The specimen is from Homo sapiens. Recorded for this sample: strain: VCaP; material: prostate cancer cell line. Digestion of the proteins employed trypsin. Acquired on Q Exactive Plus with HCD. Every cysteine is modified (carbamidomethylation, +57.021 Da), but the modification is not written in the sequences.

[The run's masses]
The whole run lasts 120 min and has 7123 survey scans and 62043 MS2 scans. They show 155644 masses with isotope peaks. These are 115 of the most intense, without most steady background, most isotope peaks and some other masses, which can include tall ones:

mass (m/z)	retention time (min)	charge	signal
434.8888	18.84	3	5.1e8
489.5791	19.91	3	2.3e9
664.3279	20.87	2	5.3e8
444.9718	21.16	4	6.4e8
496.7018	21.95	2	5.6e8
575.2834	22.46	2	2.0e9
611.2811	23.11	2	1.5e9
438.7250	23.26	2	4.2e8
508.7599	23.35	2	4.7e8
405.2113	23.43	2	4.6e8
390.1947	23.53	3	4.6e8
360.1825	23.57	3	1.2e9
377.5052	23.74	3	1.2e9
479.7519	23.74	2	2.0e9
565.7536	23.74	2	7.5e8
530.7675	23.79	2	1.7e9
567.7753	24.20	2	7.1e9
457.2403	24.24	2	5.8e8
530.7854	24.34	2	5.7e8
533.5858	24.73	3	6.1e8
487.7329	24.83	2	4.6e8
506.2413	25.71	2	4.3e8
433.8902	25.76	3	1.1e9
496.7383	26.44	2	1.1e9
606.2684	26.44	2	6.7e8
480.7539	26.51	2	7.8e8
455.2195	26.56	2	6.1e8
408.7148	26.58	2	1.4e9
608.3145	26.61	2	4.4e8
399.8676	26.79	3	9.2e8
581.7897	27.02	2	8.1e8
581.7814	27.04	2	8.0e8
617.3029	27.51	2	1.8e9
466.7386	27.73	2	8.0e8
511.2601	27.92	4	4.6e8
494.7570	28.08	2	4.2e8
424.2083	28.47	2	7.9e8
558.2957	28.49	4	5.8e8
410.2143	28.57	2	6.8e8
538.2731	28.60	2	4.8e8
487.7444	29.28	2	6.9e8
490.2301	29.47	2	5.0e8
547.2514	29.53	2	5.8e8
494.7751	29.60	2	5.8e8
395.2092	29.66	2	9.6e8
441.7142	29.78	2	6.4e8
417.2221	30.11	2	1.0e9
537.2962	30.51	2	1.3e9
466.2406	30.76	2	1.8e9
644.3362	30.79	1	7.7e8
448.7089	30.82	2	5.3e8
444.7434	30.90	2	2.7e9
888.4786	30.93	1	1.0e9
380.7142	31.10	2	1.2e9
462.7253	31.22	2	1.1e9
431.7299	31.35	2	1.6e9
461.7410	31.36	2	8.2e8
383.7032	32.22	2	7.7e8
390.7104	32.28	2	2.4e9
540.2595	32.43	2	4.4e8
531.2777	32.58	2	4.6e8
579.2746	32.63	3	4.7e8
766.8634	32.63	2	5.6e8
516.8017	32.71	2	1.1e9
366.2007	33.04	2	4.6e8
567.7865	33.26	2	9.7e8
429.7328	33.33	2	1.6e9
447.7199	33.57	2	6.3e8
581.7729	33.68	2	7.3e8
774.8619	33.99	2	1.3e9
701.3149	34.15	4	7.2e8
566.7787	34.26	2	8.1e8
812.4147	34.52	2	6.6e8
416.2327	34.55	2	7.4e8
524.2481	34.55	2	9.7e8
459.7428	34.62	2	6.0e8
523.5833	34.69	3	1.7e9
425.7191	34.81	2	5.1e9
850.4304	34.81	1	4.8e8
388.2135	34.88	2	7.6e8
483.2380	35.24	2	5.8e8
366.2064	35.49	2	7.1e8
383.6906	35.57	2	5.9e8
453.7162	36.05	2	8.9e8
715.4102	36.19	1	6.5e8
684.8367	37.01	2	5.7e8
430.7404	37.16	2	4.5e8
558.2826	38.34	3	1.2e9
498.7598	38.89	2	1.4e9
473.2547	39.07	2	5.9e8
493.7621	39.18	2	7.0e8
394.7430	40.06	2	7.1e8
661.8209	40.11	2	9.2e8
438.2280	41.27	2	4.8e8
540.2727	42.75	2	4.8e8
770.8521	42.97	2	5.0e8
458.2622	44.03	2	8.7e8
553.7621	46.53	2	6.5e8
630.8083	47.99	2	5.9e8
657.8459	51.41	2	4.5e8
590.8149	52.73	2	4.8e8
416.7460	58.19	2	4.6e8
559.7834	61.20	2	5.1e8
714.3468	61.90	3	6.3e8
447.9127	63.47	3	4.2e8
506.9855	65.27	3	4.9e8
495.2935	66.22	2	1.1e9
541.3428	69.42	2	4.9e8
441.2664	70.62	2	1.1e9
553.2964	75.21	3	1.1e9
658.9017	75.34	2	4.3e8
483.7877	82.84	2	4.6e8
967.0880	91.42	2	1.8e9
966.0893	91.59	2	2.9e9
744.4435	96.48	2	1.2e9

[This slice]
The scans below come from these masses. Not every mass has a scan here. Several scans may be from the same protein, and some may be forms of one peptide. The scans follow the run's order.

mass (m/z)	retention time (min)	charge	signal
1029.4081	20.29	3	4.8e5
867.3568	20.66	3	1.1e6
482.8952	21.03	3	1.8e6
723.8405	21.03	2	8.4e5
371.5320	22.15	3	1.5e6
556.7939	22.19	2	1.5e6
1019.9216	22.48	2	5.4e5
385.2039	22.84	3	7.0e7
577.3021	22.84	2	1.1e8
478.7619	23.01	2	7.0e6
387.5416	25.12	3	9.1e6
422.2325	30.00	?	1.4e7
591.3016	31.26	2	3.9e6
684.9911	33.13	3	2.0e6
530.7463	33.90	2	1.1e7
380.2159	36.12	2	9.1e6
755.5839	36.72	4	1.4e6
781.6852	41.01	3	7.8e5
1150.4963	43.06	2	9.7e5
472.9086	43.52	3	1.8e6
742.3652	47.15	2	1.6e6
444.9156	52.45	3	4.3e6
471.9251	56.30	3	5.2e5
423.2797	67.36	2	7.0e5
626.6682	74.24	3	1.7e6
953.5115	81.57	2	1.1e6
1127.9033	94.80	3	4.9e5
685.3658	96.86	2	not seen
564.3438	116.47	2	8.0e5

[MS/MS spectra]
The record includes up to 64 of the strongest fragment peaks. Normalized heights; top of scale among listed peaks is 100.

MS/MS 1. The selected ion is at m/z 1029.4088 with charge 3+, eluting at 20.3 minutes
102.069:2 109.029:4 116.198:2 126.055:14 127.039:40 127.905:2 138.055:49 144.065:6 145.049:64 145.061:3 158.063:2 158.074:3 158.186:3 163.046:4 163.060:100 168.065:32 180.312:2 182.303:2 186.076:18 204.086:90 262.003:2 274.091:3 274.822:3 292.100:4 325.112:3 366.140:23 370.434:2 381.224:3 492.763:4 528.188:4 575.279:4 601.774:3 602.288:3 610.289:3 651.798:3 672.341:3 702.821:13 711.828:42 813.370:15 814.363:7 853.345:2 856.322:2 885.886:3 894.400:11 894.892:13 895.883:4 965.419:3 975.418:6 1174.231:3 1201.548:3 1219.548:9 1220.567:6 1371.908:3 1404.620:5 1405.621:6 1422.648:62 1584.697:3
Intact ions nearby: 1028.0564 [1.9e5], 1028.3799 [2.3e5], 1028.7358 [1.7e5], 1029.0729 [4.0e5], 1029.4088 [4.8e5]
Matches: unidentified

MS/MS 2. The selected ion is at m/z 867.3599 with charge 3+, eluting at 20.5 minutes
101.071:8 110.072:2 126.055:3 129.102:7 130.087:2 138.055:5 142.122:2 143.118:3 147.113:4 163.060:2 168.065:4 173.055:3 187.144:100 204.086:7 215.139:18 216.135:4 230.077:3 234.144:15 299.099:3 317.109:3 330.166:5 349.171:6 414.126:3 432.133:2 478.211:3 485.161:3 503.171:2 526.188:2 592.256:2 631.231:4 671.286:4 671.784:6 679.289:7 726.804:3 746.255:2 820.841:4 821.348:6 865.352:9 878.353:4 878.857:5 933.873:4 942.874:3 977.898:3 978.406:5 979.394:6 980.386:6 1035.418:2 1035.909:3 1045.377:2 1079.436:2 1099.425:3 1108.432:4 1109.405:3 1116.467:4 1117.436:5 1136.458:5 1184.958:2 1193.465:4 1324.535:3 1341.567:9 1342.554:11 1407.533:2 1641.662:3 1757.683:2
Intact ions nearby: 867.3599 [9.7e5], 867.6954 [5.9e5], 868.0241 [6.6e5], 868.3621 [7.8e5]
Matches: {"TLNGGSDAQDGNQPQHN(+0.98)GESNEDSK": "75%", "TLNGGSDAQDGN(+0.98)QPQHNGESNEDSK": "15%"}
Too few site-determining ions to place the modification firmly.
Protein: PC4 and SFRS1-interacting protein (PSIP1, O75475)
Ions assigned, assuming the first: 101.07 immonium Q, 110.07 immonium H, 129.10 y1-H2O, 130.09 y1-NH3, 147.11 y1, 173.06 int DG, 187.14 a2, 215.14 b2, 216.14 y2-H2O, 234.14 y2, 317.11 int GGSD, 349.17 y3, 478.21 y4, 592.26 y5, 671.78 y12^2, 679.29 y6, 726.80 y13-H2O^2, 821.35 y15^2, 865.35 y8, 878.86 y16^2, 933.87 y17-H2O^2, 942.87 y17^2, 978.41 y18^2, 980.39 y9, 1035.91 y19^2, 1079.44 y20^2, 1099.43 y10-H2O, 1117.44 y10, 1136.46 y22^2, 1184.96 y23-NH3^2, 1193.47 y23^2, 1324.54 y12-H2O, 1342.55 y12, 1641.66 y15

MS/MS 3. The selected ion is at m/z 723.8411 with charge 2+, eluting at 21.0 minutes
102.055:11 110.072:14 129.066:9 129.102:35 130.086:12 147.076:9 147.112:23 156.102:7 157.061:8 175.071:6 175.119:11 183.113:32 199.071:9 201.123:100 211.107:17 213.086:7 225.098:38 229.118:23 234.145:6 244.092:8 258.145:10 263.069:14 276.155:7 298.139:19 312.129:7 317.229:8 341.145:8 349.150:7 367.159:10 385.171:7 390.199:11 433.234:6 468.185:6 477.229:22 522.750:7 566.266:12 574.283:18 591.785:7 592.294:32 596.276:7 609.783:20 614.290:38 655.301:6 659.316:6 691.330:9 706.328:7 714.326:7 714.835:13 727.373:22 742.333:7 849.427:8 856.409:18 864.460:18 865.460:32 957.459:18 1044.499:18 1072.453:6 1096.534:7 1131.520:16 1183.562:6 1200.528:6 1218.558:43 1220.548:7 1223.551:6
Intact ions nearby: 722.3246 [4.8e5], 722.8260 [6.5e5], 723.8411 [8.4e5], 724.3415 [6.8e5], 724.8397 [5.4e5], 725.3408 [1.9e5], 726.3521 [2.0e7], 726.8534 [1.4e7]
Matches: {"EVSSSTELHSNEK": "99%"}
Protein: 1-phosphatidylinositol 4,5-bisphosphate phosphodiesterase gamma-1 (PLCG1, P19174)
Ions assigned: 102.06 a1, 110.07 immonium H, 129.10 y1-H2O, 130.09 y1-NH3, 147.08 int SS-CO, 147.11 y1, 157.06 int SS-H2O, 175.07 int SS, 201.12 a2, 211.11 b2-H2O, 225.10 int HS, 229.12 b2, 244.09 int NE, 258.15 y2-H2O, 276.16 y2, 298.14 b3-H2O, 385.17 b4-H2O, 390.20 y3, 468.19 int HSNE, 477.23 y4, 522.75 y9^2, 566.27 y10^2, 596.28 y5-H2O, 609.78 y11^2, 614.29 y5, 659.32 y12^2, 714.84 prec-H2O^2, 727.37 y6, 856.41 y7, 957.46 y8, 1044.50 y9, 1131.52 y10, 1218.56 y11

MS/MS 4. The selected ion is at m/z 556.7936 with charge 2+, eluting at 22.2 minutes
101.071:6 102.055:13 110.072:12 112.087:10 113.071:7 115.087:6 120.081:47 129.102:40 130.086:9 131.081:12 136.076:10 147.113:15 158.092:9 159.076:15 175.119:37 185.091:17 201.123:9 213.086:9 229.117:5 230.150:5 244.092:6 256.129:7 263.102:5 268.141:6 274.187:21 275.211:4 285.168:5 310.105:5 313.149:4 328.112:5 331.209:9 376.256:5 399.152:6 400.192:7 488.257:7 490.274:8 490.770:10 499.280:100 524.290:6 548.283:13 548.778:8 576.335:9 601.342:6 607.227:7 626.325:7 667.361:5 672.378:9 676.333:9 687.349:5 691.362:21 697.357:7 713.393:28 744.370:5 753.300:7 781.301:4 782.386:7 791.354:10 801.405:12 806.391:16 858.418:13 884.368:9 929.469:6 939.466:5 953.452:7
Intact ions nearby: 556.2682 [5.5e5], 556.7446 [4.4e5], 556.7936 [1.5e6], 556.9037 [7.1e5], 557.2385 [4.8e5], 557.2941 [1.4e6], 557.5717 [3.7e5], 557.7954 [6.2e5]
Matches: {"DQRPVGEVGR": "95%"}
Protein: Alpha-protein kinase 3 (ALPK3, Q96L96)
Ions assigned: 101.07 immonium Q, 102.06 immonium E, 112.09 immonium R-NH3, 158.09 y1-NH3, 175.12 y1, 244.09 b2, 331.21 y3, 400.19 b3, 490.27 y9-H2O^2, 490.77 y9-NH3^2, 499.28 y9^2, 548.28 prec-NH3^2, 713.39 y7

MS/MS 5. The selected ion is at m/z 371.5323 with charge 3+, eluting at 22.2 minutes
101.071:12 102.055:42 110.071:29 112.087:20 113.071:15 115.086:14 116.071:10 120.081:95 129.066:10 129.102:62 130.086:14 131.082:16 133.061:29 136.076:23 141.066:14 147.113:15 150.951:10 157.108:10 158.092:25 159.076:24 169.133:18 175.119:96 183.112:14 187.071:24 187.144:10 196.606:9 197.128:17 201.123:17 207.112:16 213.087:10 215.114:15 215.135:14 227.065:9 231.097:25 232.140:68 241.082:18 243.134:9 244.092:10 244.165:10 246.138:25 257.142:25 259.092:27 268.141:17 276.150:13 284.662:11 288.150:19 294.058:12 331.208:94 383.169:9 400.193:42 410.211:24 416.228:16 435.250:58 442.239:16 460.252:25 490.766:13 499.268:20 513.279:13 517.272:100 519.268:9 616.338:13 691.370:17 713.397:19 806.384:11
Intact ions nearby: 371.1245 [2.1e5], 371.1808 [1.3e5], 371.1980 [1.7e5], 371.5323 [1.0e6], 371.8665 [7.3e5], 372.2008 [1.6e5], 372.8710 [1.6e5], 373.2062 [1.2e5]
The same neutral mass as scan 4, at another charge and at about the same time. The peaks in common include scan 4's b2, b3, y1, y3 and y7.
Matches: {"DQRPVGEVGR": "99%"}
Protein: Alpha-protein kinase 3 (ALPK3, Q96L96)
Ions assigned: 101.07 immonium Q, 102.06 immonium E, 112.09 immonium R-NH3, 157.11 y1-H2O, 158.09 y1-NH3, 159.08 int GE-CO, 169.13 int PV-CO, 175.12 y1, 187.07 int GE, 197.13 int PV, 215.11 y2-NH3, 227.07 b2-NH3, 232.14 y2, 244.09 b2, 331.21 y3, 383.17 b3-NH3, 400.19 b3, 435.25 y8^2, 442.24 y4-H2O, 460.25 y4, 490.77 y9-NH3^2, 517.27 y5, 616.34 y6, 713.40 y7

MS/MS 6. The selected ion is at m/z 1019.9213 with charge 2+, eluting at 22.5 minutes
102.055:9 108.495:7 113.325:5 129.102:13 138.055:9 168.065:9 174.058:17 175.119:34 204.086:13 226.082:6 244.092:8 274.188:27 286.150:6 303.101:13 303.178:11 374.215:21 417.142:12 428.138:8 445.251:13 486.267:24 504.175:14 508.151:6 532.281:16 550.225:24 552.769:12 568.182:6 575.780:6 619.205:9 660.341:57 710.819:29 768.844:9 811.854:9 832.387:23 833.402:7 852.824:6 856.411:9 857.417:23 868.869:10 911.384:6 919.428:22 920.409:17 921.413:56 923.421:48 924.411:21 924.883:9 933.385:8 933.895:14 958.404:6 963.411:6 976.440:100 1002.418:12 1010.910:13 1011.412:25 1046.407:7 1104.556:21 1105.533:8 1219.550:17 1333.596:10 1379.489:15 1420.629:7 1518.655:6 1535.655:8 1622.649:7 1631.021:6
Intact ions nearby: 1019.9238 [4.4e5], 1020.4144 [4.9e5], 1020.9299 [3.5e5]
Matches: {"(+42.01)-MENSDSNDKGSGDQSAAQR": "99%"}
Protein: E3 ubiquitin-protein ligase RLIM (RLIM, Q9NVW2)
Ions assigned: 102.06 immonium E, 174.06 b1, 175.12 y1, 226.08 int EN-H2O, 244.09 int EN, 286.15 y2-NH3, 303.10 b2, 303.18 y2, 374.22 y3, 417.14 b3, 445.25 y4, 504.18 b4, 532.28 y5, 552.77 y11^2, 619.21 b5, 660.34 y6, 710.82 y14^2, 811.85 y16^2, 832.39 y8, 868.87 y17^2, 919.43 y9, 924.88 y18-NH3^2, 933.39 y18^2, 976.44 y10, 1010.91 prec-H2O^2, 1011.41 prec-NH3^2, 1104.56 y11, 1219.55 y12, 1333.60 y13, 1379.49 b13, 1420.63 y14, 1518.66 y15-NH3, 1535.66 y15

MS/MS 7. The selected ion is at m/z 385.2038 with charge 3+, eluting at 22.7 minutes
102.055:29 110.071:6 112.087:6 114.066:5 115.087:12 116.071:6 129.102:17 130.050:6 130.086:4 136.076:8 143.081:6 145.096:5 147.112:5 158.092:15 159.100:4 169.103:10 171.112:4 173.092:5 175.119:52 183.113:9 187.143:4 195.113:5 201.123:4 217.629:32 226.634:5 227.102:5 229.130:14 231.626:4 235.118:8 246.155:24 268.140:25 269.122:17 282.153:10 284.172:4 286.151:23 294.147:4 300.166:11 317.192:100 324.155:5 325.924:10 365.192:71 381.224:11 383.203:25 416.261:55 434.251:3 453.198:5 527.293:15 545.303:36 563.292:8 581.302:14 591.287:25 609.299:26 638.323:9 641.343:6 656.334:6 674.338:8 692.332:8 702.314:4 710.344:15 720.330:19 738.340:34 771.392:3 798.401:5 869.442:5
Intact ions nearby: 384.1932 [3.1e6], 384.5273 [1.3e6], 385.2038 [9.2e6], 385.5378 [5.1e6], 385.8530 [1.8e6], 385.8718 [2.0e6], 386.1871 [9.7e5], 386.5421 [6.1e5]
Matches: {"ERPPEEVAAR": "99%"}
Protein: MICOS complex subunit MIC60 (IMMT, Q16891)
Ions assigned: 102.06 a1, 112.09 immonium R-NH3, 115.09 int AA-CO, 143.08 int AA, 158.09 y1-NH3, 159.10 y3^2, 171.11 int VA, 175.12 y1, 195.11 int PP, 227.10 int PE, 229.13 y2-NH3, 231.63 b4-H2O^2, 246.16 y2, 268.14 b2-H2O, 269.12 b2-NH3, 286.15 b2, 300.17 y3-NH3, 317.19 y3, 324.16 int PPE, 365.19 b3-H2O, 383.20 b3, 416.26 y4, 453.20 int PPEE, 527.29 y5-H2O, 545.30 y5, 581.30 a5, 591.29 b5-H2O, 609.30 b5, 656.33 y6-H2O, 674.34 y6, 710.34 a6, 720.33 b6-H2O, 738.34 b6, 771.39 y7

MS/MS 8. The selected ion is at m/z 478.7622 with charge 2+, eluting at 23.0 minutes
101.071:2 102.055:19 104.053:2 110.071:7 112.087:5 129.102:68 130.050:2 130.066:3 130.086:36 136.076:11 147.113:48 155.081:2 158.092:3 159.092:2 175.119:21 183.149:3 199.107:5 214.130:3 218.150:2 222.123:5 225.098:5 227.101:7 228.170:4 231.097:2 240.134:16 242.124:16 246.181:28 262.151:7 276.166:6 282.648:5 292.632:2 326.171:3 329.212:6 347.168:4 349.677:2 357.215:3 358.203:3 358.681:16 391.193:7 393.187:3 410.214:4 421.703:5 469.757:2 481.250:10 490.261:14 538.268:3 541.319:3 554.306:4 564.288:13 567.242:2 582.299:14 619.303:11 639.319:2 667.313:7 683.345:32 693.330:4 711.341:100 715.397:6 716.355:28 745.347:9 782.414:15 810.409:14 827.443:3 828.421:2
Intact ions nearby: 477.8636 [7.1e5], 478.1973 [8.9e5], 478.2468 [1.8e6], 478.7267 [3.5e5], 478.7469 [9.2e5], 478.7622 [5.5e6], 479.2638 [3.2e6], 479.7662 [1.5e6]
Matches: {"(+27.99)-GRPAATEVK": "85%"}
Protein: PC4 and SFRS1-interacting protein (PSIP1, O75475)
Ions assigned: 102.06 immonium E, 112.09 immonium R-NH3, 129.10 y1-H2O, 130.09 y1-NH3, 147.11 y1, 214.13 a2, 225.10 b2-NH3, 228.17 y2-H2O, 231.10 int TE, 240.13 int PAA, 242.12 b2, 246.18 y2, 282.65 b6-H2O^2, 347.17 b7-H2O^2, 357.22 y3-H2O, 358.20 y7^2, 393.19 b4-NH3, 410.21 b4, 469.76 prec-H2O^2, 481.25 b5, 554.31 a6, 564.29 b6-H2O, 582.30 b6, 683.35 a7, 693.33 b7-H2O, 711.34 b7, 715.40 y7, 782.41 a8, 810.41 b8

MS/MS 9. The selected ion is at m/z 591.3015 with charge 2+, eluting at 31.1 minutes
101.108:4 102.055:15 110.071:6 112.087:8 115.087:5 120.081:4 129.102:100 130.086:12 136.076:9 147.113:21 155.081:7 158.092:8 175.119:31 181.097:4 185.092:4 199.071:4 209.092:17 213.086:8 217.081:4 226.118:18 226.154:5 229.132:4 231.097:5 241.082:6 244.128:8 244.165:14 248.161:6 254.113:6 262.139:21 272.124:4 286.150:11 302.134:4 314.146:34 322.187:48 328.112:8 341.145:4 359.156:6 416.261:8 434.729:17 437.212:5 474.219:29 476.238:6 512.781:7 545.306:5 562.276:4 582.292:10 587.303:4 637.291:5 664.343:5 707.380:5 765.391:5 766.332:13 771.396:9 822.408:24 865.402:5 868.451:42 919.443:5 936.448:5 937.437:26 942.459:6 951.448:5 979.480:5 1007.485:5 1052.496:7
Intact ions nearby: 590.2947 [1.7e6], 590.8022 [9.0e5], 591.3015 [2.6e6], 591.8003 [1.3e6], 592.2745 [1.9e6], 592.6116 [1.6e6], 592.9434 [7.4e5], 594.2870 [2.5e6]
Against scan 7, this peptide measures about 28.00 Da heavier. Recurring here: scan 7's y1, y4, y5 and y7. Shifted by that mass: scan 7's b2 to 314.15, b5 to 637.29, b6 to 766.33.
Matches: {"(+27.99)-ERPPEEVAAR": "60%"}
Protein: MICOS complex subunit MIC60 (IMMT, Q16891), if the peptide is right
Ions assigned: 102.06 immonium E, 112.09 immonium R-NH3, 158.09 y1-NH3, 175.12 y1, 229.13 y2-NH3, 286.15 a2, 314.15 b2, 416.26 y4, 434.73 y8^2, 512.78 y9^2, 545.31 y5, 582.29 prec-H2O^2, 637.29 b5, 766.33 b6, 771.40 y7, 865.40 b7, 868.45 y8, 936.45 b8, 979.48 a9, 1007.49 b9

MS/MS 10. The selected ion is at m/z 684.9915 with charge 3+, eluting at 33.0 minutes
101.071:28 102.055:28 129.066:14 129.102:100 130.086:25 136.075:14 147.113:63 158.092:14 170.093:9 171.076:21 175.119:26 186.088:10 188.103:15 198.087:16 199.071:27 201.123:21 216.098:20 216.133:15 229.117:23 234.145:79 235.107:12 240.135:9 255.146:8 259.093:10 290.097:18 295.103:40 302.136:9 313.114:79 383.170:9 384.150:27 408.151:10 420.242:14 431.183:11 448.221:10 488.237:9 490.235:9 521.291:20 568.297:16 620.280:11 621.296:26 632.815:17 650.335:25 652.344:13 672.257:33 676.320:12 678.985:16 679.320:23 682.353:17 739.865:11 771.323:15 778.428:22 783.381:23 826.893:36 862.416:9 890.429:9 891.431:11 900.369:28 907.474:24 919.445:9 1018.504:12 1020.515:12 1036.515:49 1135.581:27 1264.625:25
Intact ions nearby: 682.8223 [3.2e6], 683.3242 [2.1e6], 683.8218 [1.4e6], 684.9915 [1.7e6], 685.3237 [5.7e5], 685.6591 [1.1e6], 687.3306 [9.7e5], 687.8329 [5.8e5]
Matches: {"QSNASSDVEVEEKETSVSK": "99%"}
Protein: PC4 and SFRS1-interacting protein (PSIP1, O75475)
Ions assigned: 101.07 a1, 102.06 immonium E, 129.10 y1-H2O, 130.09 y1-NH3, 147.11 y1, 158.09 int NA-CO, 186.09 int NA, 188.10 a2, 198.09 b2-H2O, 199.07 b2-NH3, 201.12 int VE-CO, 216.10 b2, 216.13 y2-H2O, 229.12 int VE, 234.15 y2, 259.09 int EE, 290.10 int SSD, 302.14 int SDV, 313.11 b3-NH3, 383.17 b4-H2O, 384.15 b4-NH3, 420.24 y4, 488.24 int EKET, 521.29 y5, 568.30 y10^2, 632.82 y11^2, 650.34 y6, 672.26 b7-H2O, 678.99 prec-H2O^3, 679.32 prec-NH3^3, 682.35 y12^2, 739.87 y13^2, 771.32 b8-H2O, 778.43 y7, 783.38 y14^2, 826.89 y15^2, 862.42 y16^2, 900.37 b9-H2O, 907.47 y8, 919.45 y17^2, 1018.50 y9-H2O, 1036.52 y9, 1135.58 y10, 1264.63 y11

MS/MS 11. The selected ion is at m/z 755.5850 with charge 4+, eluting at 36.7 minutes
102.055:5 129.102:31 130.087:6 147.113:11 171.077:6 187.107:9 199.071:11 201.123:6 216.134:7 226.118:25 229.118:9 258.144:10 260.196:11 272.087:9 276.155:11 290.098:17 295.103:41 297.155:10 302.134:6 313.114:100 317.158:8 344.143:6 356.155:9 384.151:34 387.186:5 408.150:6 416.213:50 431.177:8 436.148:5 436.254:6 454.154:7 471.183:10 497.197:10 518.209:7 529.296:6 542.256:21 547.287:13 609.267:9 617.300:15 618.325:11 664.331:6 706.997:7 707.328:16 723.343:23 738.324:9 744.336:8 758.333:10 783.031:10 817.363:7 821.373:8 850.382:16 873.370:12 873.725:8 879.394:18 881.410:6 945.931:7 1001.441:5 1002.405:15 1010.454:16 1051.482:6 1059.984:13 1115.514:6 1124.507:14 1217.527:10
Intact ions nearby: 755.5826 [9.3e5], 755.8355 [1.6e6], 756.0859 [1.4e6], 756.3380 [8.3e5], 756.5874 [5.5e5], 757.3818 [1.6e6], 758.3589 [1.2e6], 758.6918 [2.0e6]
Matches: {"(-17.03)-QSNASSDVEVEEKETSVSKEDTDHEEK": "99%"}
Protein: PC4 and SFRS1-interacting protein (PSIP1, O75475)
Ions assigned: 102.06 immonium E, 129.10 y1-H2O, 130.09 y1-NH3, 147.11 y1, 171.08 a2, 187.11 int SV, 199.07 b2, 201.12 int VE-CO, 216.13 int SK, 229.12 int VE, 258.14 y2-H2O, 272.09 int SSD-H2O, 276.16 y2, 290.10 int SSD, 295.10 b3-H2O, 302.13 int SDV, 313.11 b3, 344.14 int DVE, 356.16 a4, 384.15 b4, 387.19 y3-H2O, 431.18 int SDVE, 454.15 b5-NH3, 471.18 b5, 542.26 y4, 609.27 y10^2, 707.00 y18^3, 707.33 y18^3 13C, 758.33 y6, 783.03 y20^3, 817.36 y14^2, 821.37 y21^3, 850.38 y22^3, 879.39 y23^3, 881.41 y15^2, 945.93 y16^2, 1001.44 y17-H2O^2, 1002.41 y8, 1010.45 y17^2, 1051.48 y18-NH3^2, 1059.98 y18^2, 1124.51 y19^2, 1217.53 y10

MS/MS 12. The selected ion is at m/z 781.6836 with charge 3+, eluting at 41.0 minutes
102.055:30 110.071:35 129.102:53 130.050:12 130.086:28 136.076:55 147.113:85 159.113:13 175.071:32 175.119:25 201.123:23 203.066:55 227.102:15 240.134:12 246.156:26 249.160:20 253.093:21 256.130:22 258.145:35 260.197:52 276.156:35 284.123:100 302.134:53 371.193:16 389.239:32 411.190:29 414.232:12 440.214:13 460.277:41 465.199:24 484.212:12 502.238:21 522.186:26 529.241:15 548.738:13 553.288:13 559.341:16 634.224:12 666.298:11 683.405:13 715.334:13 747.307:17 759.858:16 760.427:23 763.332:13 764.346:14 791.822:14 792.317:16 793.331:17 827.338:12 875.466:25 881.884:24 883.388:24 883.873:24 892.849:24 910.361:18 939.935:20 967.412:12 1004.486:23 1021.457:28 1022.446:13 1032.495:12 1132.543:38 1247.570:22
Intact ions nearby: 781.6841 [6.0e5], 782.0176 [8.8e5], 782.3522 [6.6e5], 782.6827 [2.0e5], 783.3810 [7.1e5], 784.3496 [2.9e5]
Matches: {"DSVYIHDHEN(+0.98)GAEDSNVALEK": "98%"}
Protein: MAP kinase-activated protein kinase 5 (MAPKAPK5, Q8IW41)
Ions assigned: 102.06 immonium E, 110.07 immonium H, 129.10 y1-H2O, 130.09 y1-NH3, 136.08 immonium Y, 147.11 y1, 175.07 a2, 203.07 b2, 253.09 int HD, 258.15 y2-H2O, 276.16 y2, 284.12 b3-H2O, 302.13 b3, 389.24 y3, 460.28 y4, 465.20 b4, 484.21 b8^2, 529.24 int YIHD, 548.74 b9^2, 559.34 y5, 715.33 b6, 760.43 y7, 792.32 b14^2, 883.39 y16^2, 892.85 b16^2, 939.94 y17^2, 967.41 b8, 1004.49 y9, 1021.46 y18^2, 1132.54 y11, 1247.57 y12

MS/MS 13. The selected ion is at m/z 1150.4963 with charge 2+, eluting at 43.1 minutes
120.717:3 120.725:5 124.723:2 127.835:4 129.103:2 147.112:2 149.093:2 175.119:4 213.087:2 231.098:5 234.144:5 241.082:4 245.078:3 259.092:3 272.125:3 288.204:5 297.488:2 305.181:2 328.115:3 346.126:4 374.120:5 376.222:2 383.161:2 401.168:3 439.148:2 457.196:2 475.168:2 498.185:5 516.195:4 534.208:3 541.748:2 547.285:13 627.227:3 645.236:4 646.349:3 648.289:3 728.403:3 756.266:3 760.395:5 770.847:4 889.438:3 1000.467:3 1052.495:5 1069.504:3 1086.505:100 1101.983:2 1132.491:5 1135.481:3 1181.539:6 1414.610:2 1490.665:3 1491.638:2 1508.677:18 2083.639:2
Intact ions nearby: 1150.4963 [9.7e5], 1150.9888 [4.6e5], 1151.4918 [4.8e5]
Matches: {"TSTEDEEPTEEYENVGNAASK": "90%"}
Protein: Zinc finger protein 62 homolog (ZFP62, Q8NB50)
Ions assigned: 129.10 y1-H2O, 147.11 y1, 234.14 y2, 272.13 b3-H2O, 305.18 y3, 328.12 int TED-H2O, 346.13 int TED, 374.12 int EDE, 376.22 y4, 401.17 b4-H2O, 475.17 int TEDE, 516.20 b5-H2O, 534.21 b5, 547.29 y6, 645.24 b6-H2O, 646.35 y7, 760.40 y8, 889.44 y9, 1052.50 y10, 1181.54 y11, 1490.67 y14-H2O, 1491.64 y14-NH3, 1508.68 y14

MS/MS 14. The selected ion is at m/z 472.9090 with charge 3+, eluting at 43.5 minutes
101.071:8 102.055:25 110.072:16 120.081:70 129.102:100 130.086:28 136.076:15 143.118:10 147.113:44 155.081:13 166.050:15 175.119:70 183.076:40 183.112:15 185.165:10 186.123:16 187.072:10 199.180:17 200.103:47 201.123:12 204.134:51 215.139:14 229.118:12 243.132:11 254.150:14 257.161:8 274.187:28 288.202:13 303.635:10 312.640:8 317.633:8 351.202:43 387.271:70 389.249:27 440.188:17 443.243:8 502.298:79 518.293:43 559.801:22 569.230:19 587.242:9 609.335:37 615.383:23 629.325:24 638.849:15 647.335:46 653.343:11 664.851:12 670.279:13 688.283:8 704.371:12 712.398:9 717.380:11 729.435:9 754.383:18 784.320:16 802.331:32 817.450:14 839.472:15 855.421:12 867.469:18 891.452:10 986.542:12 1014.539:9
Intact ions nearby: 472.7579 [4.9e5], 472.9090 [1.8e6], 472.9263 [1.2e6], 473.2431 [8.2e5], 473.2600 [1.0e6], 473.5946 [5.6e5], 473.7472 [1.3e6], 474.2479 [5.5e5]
Matches: {"EGRDETNLDLVR": "99%"}
Protein: DNA repair endonuclease XPF (ERCC4, Q92889)
Ions assigned: 102.06 a1, 175.12 y1, 187.07 b2, 257.16 y2-NH3, 274.19 y2, 387.27 y3, 440.19 b4-H2O, 502.30 y4, 569.23 b5-H2O, 587.24 b5, 615.38 y5, 670.28 b6-H2O, 688.28 b6, 712.40 y6-NH3, 784.32 b7-H2O, 802.33 b7

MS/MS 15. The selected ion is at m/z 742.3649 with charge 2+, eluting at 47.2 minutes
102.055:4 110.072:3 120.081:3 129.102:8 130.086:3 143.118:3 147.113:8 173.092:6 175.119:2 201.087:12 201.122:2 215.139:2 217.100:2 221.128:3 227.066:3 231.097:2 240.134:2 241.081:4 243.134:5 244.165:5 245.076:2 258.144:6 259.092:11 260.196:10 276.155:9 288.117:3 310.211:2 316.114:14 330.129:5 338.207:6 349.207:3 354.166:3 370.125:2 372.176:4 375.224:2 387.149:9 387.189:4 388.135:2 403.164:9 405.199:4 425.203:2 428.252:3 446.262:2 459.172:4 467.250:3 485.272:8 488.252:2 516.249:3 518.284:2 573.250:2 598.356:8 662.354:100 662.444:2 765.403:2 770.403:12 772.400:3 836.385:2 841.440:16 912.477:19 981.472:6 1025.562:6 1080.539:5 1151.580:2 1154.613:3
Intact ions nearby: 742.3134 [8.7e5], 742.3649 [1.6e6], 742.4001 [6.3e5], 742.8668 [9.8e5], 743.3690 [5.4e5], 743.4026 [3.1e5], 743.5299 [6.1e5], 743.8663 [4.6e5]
Matches: {"AEEELAAGDLGPSPK": "99%"}
Protein: Alpha-protein kinase 3 (ALPK3, Q96L96)
Ions assigned: 102.06 immonium E, 129.10 y1-H2O, 130.09 y1-NH3, 147.11 y1, 173.09 a2, 201.09 b2, 244.17 y2, 330.13 b3, 354.17 int EEL-H2O, 370.13 int EEE-H2O, 372.18 int EEL, 388.14 int EEE, 428.25 y4, 459.17 b4, 485.27 y5, 598.36 y6, 770.40 y8, 841.44 y9, 912.48 y10, 1025.56 y11, 1154.61 y12

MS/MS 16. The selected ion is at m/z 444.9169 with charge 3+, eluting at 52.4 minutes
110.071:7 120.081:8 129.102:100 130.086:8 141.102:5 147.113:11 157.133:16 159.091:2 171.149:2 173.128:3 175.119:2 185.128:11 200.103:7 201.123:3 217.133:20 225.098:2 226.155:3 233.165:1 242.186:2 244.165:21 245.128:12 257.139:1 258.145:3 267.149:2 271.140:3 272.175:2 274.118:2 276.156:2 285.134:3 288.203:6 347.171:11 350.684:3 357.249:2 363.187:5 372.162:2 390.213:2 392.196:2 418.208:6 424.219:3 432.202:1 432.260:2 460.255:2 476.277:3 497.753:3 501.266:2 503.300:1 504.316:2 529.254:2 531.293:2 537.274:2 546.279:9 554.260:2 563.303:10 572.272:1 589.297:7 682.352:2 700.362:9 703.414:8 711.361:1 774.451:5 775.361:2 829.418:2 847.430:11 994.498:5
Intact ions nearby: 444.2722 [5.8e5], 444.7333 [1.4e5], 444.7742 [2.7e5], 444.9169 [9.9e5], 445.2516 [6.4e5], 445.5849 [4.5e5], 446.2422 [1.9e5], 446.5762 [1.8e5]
Matches: {"KLPM(+15.99)PSLFDIR": "60%"}
Protein: IQ and AAA domain-containing protein 1-like (IQCA1L, A6NCM1), if the peptide is right
Ions assigned: 120.08 immonium F, 175.12 y1, 242.19 b2, 288.20 y2, 497.75 y8^2, 537.27 y9-H2O^2, 546.28 y9^2, 994.50 y8
Likely interfering peptide: LAAQFIPK (2+), giving 147.11 y1, 185.13 b2, 244.17 y2, 357.25 y3, 504.32 y4, 531.29 b5, 703.41 y6, 774.45 y7

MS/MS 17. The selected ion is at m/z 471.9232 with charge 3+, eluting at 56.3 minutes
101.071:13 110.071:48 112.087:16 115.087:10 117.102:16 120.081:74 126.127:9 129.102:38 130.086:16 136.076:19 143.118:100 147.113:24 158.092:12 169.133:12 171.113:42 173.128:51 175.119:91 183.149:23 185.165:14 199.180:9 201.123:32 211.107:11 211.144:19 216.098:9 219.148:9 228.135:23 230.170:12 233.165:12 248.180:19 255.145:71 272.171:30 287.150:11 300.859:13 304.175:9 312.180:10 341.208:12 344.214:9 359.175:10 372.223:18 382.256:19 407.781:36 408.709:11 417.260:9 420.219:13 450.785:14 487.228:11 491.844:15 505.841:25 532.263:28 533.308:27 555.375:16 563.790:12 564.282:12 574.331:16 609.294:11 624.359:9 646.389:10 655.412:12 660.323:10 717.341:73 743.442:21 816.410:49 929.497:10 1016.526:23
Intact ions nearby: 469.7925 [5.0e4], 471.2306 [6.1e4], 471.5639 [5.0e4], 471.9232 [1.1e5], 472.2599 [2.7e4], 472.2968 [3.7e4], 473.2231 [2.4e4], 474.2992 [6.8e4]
Matches: {"GIVQSIVGQGYHR": "99%"}
Protein: CCR4-NOT transcription complex subunit 10 (CNOT10, Q9H9A5)
Ions assigned: 101.07 immonium Q, 110.07 immonium H, 112.09 immonium R-NH3, 136.08 immonium Y, 143.12 a2, 158.09 y1-NH3, 171.11 b2, 175.12 y1, 312.18 y2, 359.18 y6^2, 408.71 y7^2, 532.26 y4, 563.79 y10-H2O^2, 564.28 y10-NH3^2, 660.32 y5, 717.34 y6, 816.41 y7, 929.50 y8, 1016.53 y9

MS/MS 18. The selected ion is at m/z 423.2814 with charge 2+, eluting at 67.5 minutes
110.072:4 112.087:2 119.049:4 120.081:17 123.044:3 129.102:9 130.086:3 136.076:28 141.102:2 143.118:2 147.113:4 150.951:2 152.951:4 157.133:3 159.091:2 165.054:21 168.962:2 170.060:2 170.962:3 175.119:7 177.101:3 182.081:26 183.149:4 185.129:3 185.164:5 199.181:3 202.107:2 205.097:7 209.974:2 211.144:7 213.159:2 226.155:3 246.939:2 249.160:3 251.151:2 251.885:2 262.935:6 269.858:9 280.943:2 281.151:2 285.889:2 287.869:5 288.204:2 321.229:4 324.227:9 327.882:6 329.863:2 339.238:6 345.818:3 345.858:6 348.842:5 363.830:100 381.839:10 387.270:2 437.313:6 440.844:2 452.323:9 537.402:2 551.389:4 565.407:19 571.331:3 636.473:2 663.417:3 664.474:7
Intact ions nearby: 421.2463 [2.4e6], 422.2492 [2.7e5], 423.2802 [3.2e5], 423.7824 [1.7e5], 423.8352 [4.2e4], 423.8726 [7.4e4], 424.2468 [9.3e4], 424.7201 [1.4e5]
Matches: {"KPLILVY": "85%", "KPIILVY": "10%"}
These differ only by I and L, which have the same mass.
Protein: Deubiquitinase OTUD6B (OTUD6B, Q8N6M0) (or a close relative)
Ions assigned, assuming the first: 136.08 immonium Y, 182.08 y1, 226.16 b2, 281.15 y2, 321.23 b3-H2O, 324.23 b6-NH3^2, 339.24 b3, 437.31 int PLIL, 452.32 b4, 565.41 b5, 664.47 b6

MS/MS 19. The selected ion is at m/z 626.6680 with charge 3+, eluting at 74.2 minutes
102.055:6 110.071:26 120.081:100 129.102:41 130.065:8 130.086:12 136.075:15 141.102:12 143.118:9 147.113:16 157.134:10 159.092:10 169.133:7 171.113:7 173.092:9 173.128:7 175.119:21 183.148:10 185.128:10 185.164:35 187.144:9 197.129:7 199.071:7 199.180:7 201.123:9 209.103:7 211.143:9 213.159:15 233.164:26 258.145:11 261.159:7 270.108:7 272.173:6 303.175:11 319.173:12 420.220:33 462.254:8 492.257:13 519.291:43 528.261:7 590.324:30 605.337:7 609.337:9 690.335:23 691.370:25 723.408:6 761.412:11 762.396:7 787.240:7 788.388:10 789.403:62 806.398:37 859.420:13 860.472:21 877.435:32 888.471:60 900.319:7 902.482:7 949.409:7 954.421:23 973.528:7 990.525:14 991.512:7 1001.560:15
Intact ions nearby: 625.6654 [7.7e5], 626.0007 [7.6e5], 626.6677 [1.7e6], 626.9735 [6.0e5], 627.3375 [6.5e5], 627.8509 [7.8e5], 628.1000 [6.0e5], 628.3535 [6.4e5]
Matches: {"FREWAVVLADTAVTSGR": "99%"}
Protein: SPRY domain-containing protein 4 (SPRYD4, Q8WW59)
Ions assigned: 102.06 immonium E, 120.08 immonium F, 143.12 int AV-CO, 157.13 int LA-CO, 159.09 immonium W, 171.11 int AV, 173.09 int TA, 173.13 int VT-CO, 175.12 y1, 185.13 int LA, 185.16 int VL-CO, 201.12 int VT, 213.16 int VL, 319.17 y3, 420.22 y4, 519.29 y5, 590.32 y6, 690.34 b5, 691.37 y7, 761.41 a6, 788.39 y8-H2O, 789.40 b6, 806.40 y8, 859.42 y9-H2O, 860.47 a7, 877.44 y9, 888.47 b7, 990.53 y10, 1001.56 b8

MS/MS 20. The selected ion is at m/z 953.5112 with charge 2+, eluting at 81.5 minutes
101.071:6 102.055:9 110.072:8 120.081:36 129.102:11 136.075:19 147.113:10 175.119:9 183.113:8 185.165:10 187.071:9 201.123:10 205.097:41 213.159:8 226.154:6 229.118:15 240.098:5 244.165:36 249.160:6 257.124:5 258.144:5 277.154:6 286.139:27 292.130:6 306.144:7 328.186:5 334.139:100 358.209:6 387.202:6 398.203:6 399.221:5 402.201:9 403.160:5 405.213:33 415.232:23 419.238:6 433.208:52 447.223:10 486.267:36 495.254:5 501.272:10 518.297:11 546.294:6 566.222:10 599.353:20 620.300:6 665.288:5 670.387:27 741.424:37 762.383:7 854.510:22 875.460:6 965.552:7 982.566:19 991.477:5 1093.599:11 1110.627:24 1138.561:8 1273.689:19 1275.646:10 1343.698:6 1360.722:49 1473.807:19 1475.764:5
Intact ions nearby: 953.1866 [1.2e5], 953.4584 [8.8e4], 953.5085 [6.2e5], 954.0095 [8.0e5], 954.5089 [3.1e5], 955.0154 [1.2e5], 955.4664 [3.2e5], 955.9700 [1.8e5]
Matches: {"FGEVISYQQLAALAGNPK": "99%"}
Protein: Methylated-DNA--protein-cysteine methyltransferase (MGMT, P16455)
Ions assigned: 101.07 immonium Q, 102.06 immonium E, 120.08 immonium F, 129.10 y1-H2O, 136.08 immonium Y, 147.11 y1, 183.11 int IS-H2O, 185.17 int VI-CO, 187.07 int GE, 201.12 int IS, 205.10 b2, 213.16 int VI, 226.15 y2-H2O, 229.12 int EV, 244.17 y2, 257.12 int QQ, 286.14 int GEV, 292.13 int YQ, 306.14 a3, 334.14 b3, 358.21 y3, 398.20 y4-NH3, 399.22 int GEVI, 405.21 a4, 415.23 y4, 433.21 b4, 486.27 y5, 518.30 a5, 546.29 b5, 599.35 y6, 670.39 y7, 741.42 y8, 854.51 y9, 982.57 y10, 1093.60 y11-NH3, 1110.63 y11, 1273.69 y12, 1343.70 y13-NH3, 1360.72 y13, 1473.81 y14

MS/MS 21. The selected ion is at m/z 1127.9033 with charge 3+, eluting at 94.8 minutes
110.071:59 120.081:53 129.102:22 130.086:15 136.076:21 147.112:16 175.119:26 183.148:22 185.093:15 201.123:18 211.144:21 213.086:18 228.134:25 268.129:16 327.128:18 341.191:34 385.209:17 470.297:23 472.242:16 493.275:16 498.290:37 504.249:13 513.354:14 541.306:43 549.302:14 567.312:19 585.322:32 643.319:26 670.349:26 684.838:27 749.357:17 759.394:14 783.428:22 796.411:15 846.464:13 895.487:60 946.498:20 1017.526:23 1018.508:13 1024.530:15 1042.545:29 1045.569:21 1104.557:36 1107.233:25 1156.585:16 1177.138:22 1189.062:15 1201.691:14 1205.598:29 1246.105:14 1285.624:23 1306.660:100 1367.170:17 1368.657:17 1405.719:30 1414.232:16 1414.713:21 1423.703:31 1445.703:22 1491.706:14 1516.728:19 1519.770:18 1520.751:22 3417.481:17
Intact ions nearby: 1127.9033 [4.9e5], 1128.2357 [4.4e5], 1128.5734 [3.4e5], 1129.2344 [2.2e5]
Matches: {"LPSTVSPNVFNETEFSLNVTTSAYLESLHGK": "85%", "PLSTVSPNVFNETEFSLNVTTSAYLESLHGK": "10%"}
The order of two neighbouring residues is in doubt.
Protein: Reticulon-3 (RTN3, O95197)
Ions assigned, assuming the first: 110.07 immonium H, 120.08 immonium F, 129.10 y1-H2O, 130.09 y1-NH3, 136.08 immonium Y, 147.11 y1, 183.15 a2, 185.09 int PS, 201.12 int TV, 211.14 b2, 228.13 int LN, 341.19 y3, 385.21 int PSTV, 470.30 a5, 498.29 b5, 541.31 y5, 567.31 b6-H2O, 585.32 b6, 670.35 y6, 783.43 y7, 796.41 b8, 895.49 b9, 946.50 y8, 1017.53 y9, 1024.53 b10-H2O, 1042.55 b10, 1104.56 y10, 1156.59 b11, 1205.60 y11, 1285.62 b12, 1306.66 y12, 1368.66 b13-H2O, 1405.72 y13, 1519.77 y14

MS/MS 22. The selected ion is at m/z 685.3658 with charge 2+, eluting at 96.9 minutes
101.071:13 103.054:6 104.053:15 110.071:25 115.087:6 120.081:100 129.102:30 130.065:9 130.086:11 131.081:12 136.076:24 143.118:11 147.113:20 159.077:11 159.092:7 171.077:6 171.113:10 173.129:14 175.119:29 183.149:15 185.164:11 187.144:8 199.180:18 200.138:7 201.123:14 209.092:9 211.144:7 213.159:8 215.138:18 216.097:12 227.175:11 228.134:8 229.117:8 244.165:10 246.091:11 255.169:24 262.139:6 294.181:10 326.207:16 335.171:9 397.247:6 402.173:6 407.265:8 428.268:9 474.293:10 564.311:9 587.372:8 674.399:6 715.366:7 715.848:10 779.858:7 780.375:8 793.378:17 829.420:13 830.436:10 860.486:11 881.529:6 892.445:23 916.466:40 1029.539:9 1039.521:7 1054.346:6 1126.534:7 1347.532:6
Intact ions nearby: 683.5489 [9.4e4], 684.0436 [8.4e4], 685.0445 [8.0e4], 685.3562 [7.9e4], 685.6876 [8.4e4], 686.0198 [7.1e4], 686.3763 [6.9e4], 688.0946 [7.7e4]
Matches: {"SAGFFSWLIVDK": "85%"}
Protein: PR domain-containing protein 11 (PRDM11, Q9NQV5)
Ions assigned: 120.08 immonium F, 129.10 y1-H2O, 130.09 y1-NH3, 131.08 a2, 147.11 y1, 159.08 b2, 159.09 immonium W, 216.10 b3, 262.14 y2, 474.29 y4, 587.37 y5, 860.49 y7

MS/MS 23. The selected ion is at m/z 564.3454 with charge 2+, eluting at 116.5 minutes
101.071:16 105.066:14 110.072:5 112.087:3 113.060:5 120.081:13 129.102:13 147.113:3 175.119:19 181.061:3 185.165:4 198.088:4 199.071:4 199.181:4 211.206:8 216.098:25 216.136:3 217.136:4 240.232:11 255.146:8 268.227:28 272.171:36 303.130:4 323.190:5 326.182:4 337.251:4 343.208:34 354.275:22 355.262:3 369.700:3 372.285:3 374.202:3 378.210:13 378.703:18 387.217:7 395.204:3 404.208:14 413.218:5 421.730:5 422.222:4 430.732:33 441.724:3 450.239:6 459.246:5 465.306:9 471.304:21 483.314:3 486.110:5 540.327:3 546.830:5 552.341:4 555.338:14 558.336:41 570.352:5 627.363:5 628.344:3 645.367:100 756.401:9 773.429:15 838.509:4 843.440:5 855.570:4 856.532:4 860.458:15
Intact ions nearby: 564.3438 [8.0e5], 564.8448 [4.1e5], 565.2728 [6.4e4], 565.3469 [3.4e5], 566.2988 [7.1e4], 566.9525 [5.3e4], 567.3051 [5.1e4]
Matches: {"(+210.20)-GSQSSKAPR": "90%"}
Protein: MARCKS-related protein (MARCKSL1, P49006)
Ions assigned: 101.07 immonium Q, 112.09 immonium R-NH3, 175.12 y1, 198.09 int SQ-H2O, 216.10 int SQ, 216.14 int SK, 240.23 a1, 255.15 y2-NH3, 268.23 b1, 272.17 y2, 303.13 int SQS, 323.19 y6^2, 326.18 y3-NH3, 337.25 b2-H2O, 343.21 y3, 355.26 b2, 374.20 int SSKA, 378.21 y7-H2O^2, 378.70 y7-NH3^2, 387.22 y7^2, 421.73 y8-H2O^2, 422.22 y8-NH3^2, 430.73 y8^2, 465.31 b3-H2O, 471.30 y4, 483.31 b3, 540.33 y5-H2O, 552.34 b4-H2O, 555.34 prec-H2O^2, 558.34 y5, 570.35 b4, 627.36 y6-H2O, 628.34 y6-NH3, 645.37 y6, 756.40 y7-NH3, 773.43 y7, 838.51 b7-H2O, 843.44 y8-NH3, 860.46 y8

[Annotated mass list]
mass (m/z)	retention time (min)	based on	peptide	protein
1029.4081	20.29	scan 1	no label	-
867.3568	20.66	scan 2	TLNGGSDAQDGNQPQHN(+0.98)GESNEDSK (site uncertain)	PSIP1
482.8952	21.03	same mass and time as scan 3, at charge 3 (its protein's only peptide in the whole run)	EVSSSTELHSNEK	PLCG1 (rests on one peptide)
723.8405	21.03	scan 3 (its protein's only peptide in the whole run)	EVSSSTELHSNEK	PLCG1 (rests on one peptide)
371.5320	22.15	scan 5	DQRPVGEVGR	ALPK3
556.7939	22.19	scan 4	DQRPVGEVGR	ALPK3
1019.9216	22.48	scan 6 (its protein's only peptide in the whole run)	(+42.01)-MENSDSNDKGSGDQSAAQR	RLIM (rests on one peptide)
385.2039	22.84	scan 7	ERPPEEVAAR	IMMT
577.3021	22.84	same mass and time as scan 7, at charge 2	ERPPEEVAAR	IMMT
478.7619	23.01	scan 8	(+27.99)-GRPAATEVK	PSIP1
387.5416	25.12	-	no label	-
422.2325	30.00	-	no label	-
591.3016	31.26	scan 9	(+27.99)-ERPPEEVAAR (uncertain)	IMMT, if the peptide is right
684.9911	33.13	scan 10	QSNASSDVEVEEKETSVSK	PSIP1
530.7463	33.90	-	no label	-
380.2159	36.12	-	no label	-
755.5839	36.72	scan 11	(-17.03)-QSNASSDVEVEEKETSVSKEDTDHEEK	PSIP1
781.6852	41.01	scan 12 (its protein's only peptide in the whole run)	DSVYIHDHEN(+0.98)GAEDSNVALEK	MAPKAPK5 (rests on one peptide)
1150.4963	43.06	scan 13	TSTEDEEPTEEYENVGNAASK	ZFP62
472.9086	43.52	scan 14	EGRDETNLDLVR	ERCC4
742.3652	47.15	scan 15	AEEELAAGDLGPSPK	ALPK3
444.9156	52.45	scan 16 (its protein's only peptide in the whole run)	KLPM(+15.99)PSLFDIR (uncertain)	IQCA1L, if the peptide is right (rests on one peptide)
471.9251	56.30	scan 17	GIVQSIVGQGYHR	CNOT10
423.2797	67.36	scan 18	KPLILVY	OTUD6B (or a close relative)
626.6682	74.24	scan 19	FREWAVVLADTAVTSGR	SPRYD4
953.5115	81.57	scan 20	FGEVISYQQLAALAGNPK	MGMT
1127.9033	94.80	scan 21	LPSTVSPNVFNETEFSLNVTTSAYLESLHGK	RTN3
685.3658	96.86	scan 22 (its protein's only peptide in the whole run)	SAGFFSWLIVDK	PRDM11 (rests on one peptide)
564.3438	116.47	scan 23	(+210.20)-GSQSSKAPR	MARCKSL1

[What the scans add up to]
- Scans 2, 8, 10 and 11: 4 peptides of PC4 and SFRS1-interacting protein (PSIP1, O75475). These scans cover residues 101-127, 181-189 and 477-501 of its 530 residues.
- Scans 4, 5 and 15: 2 peptides of Alpha-protein kinase 3 (ALPK3, Q96L96). These scans cover residues 1229-1243 and 1312-1321 of its 1705 residues.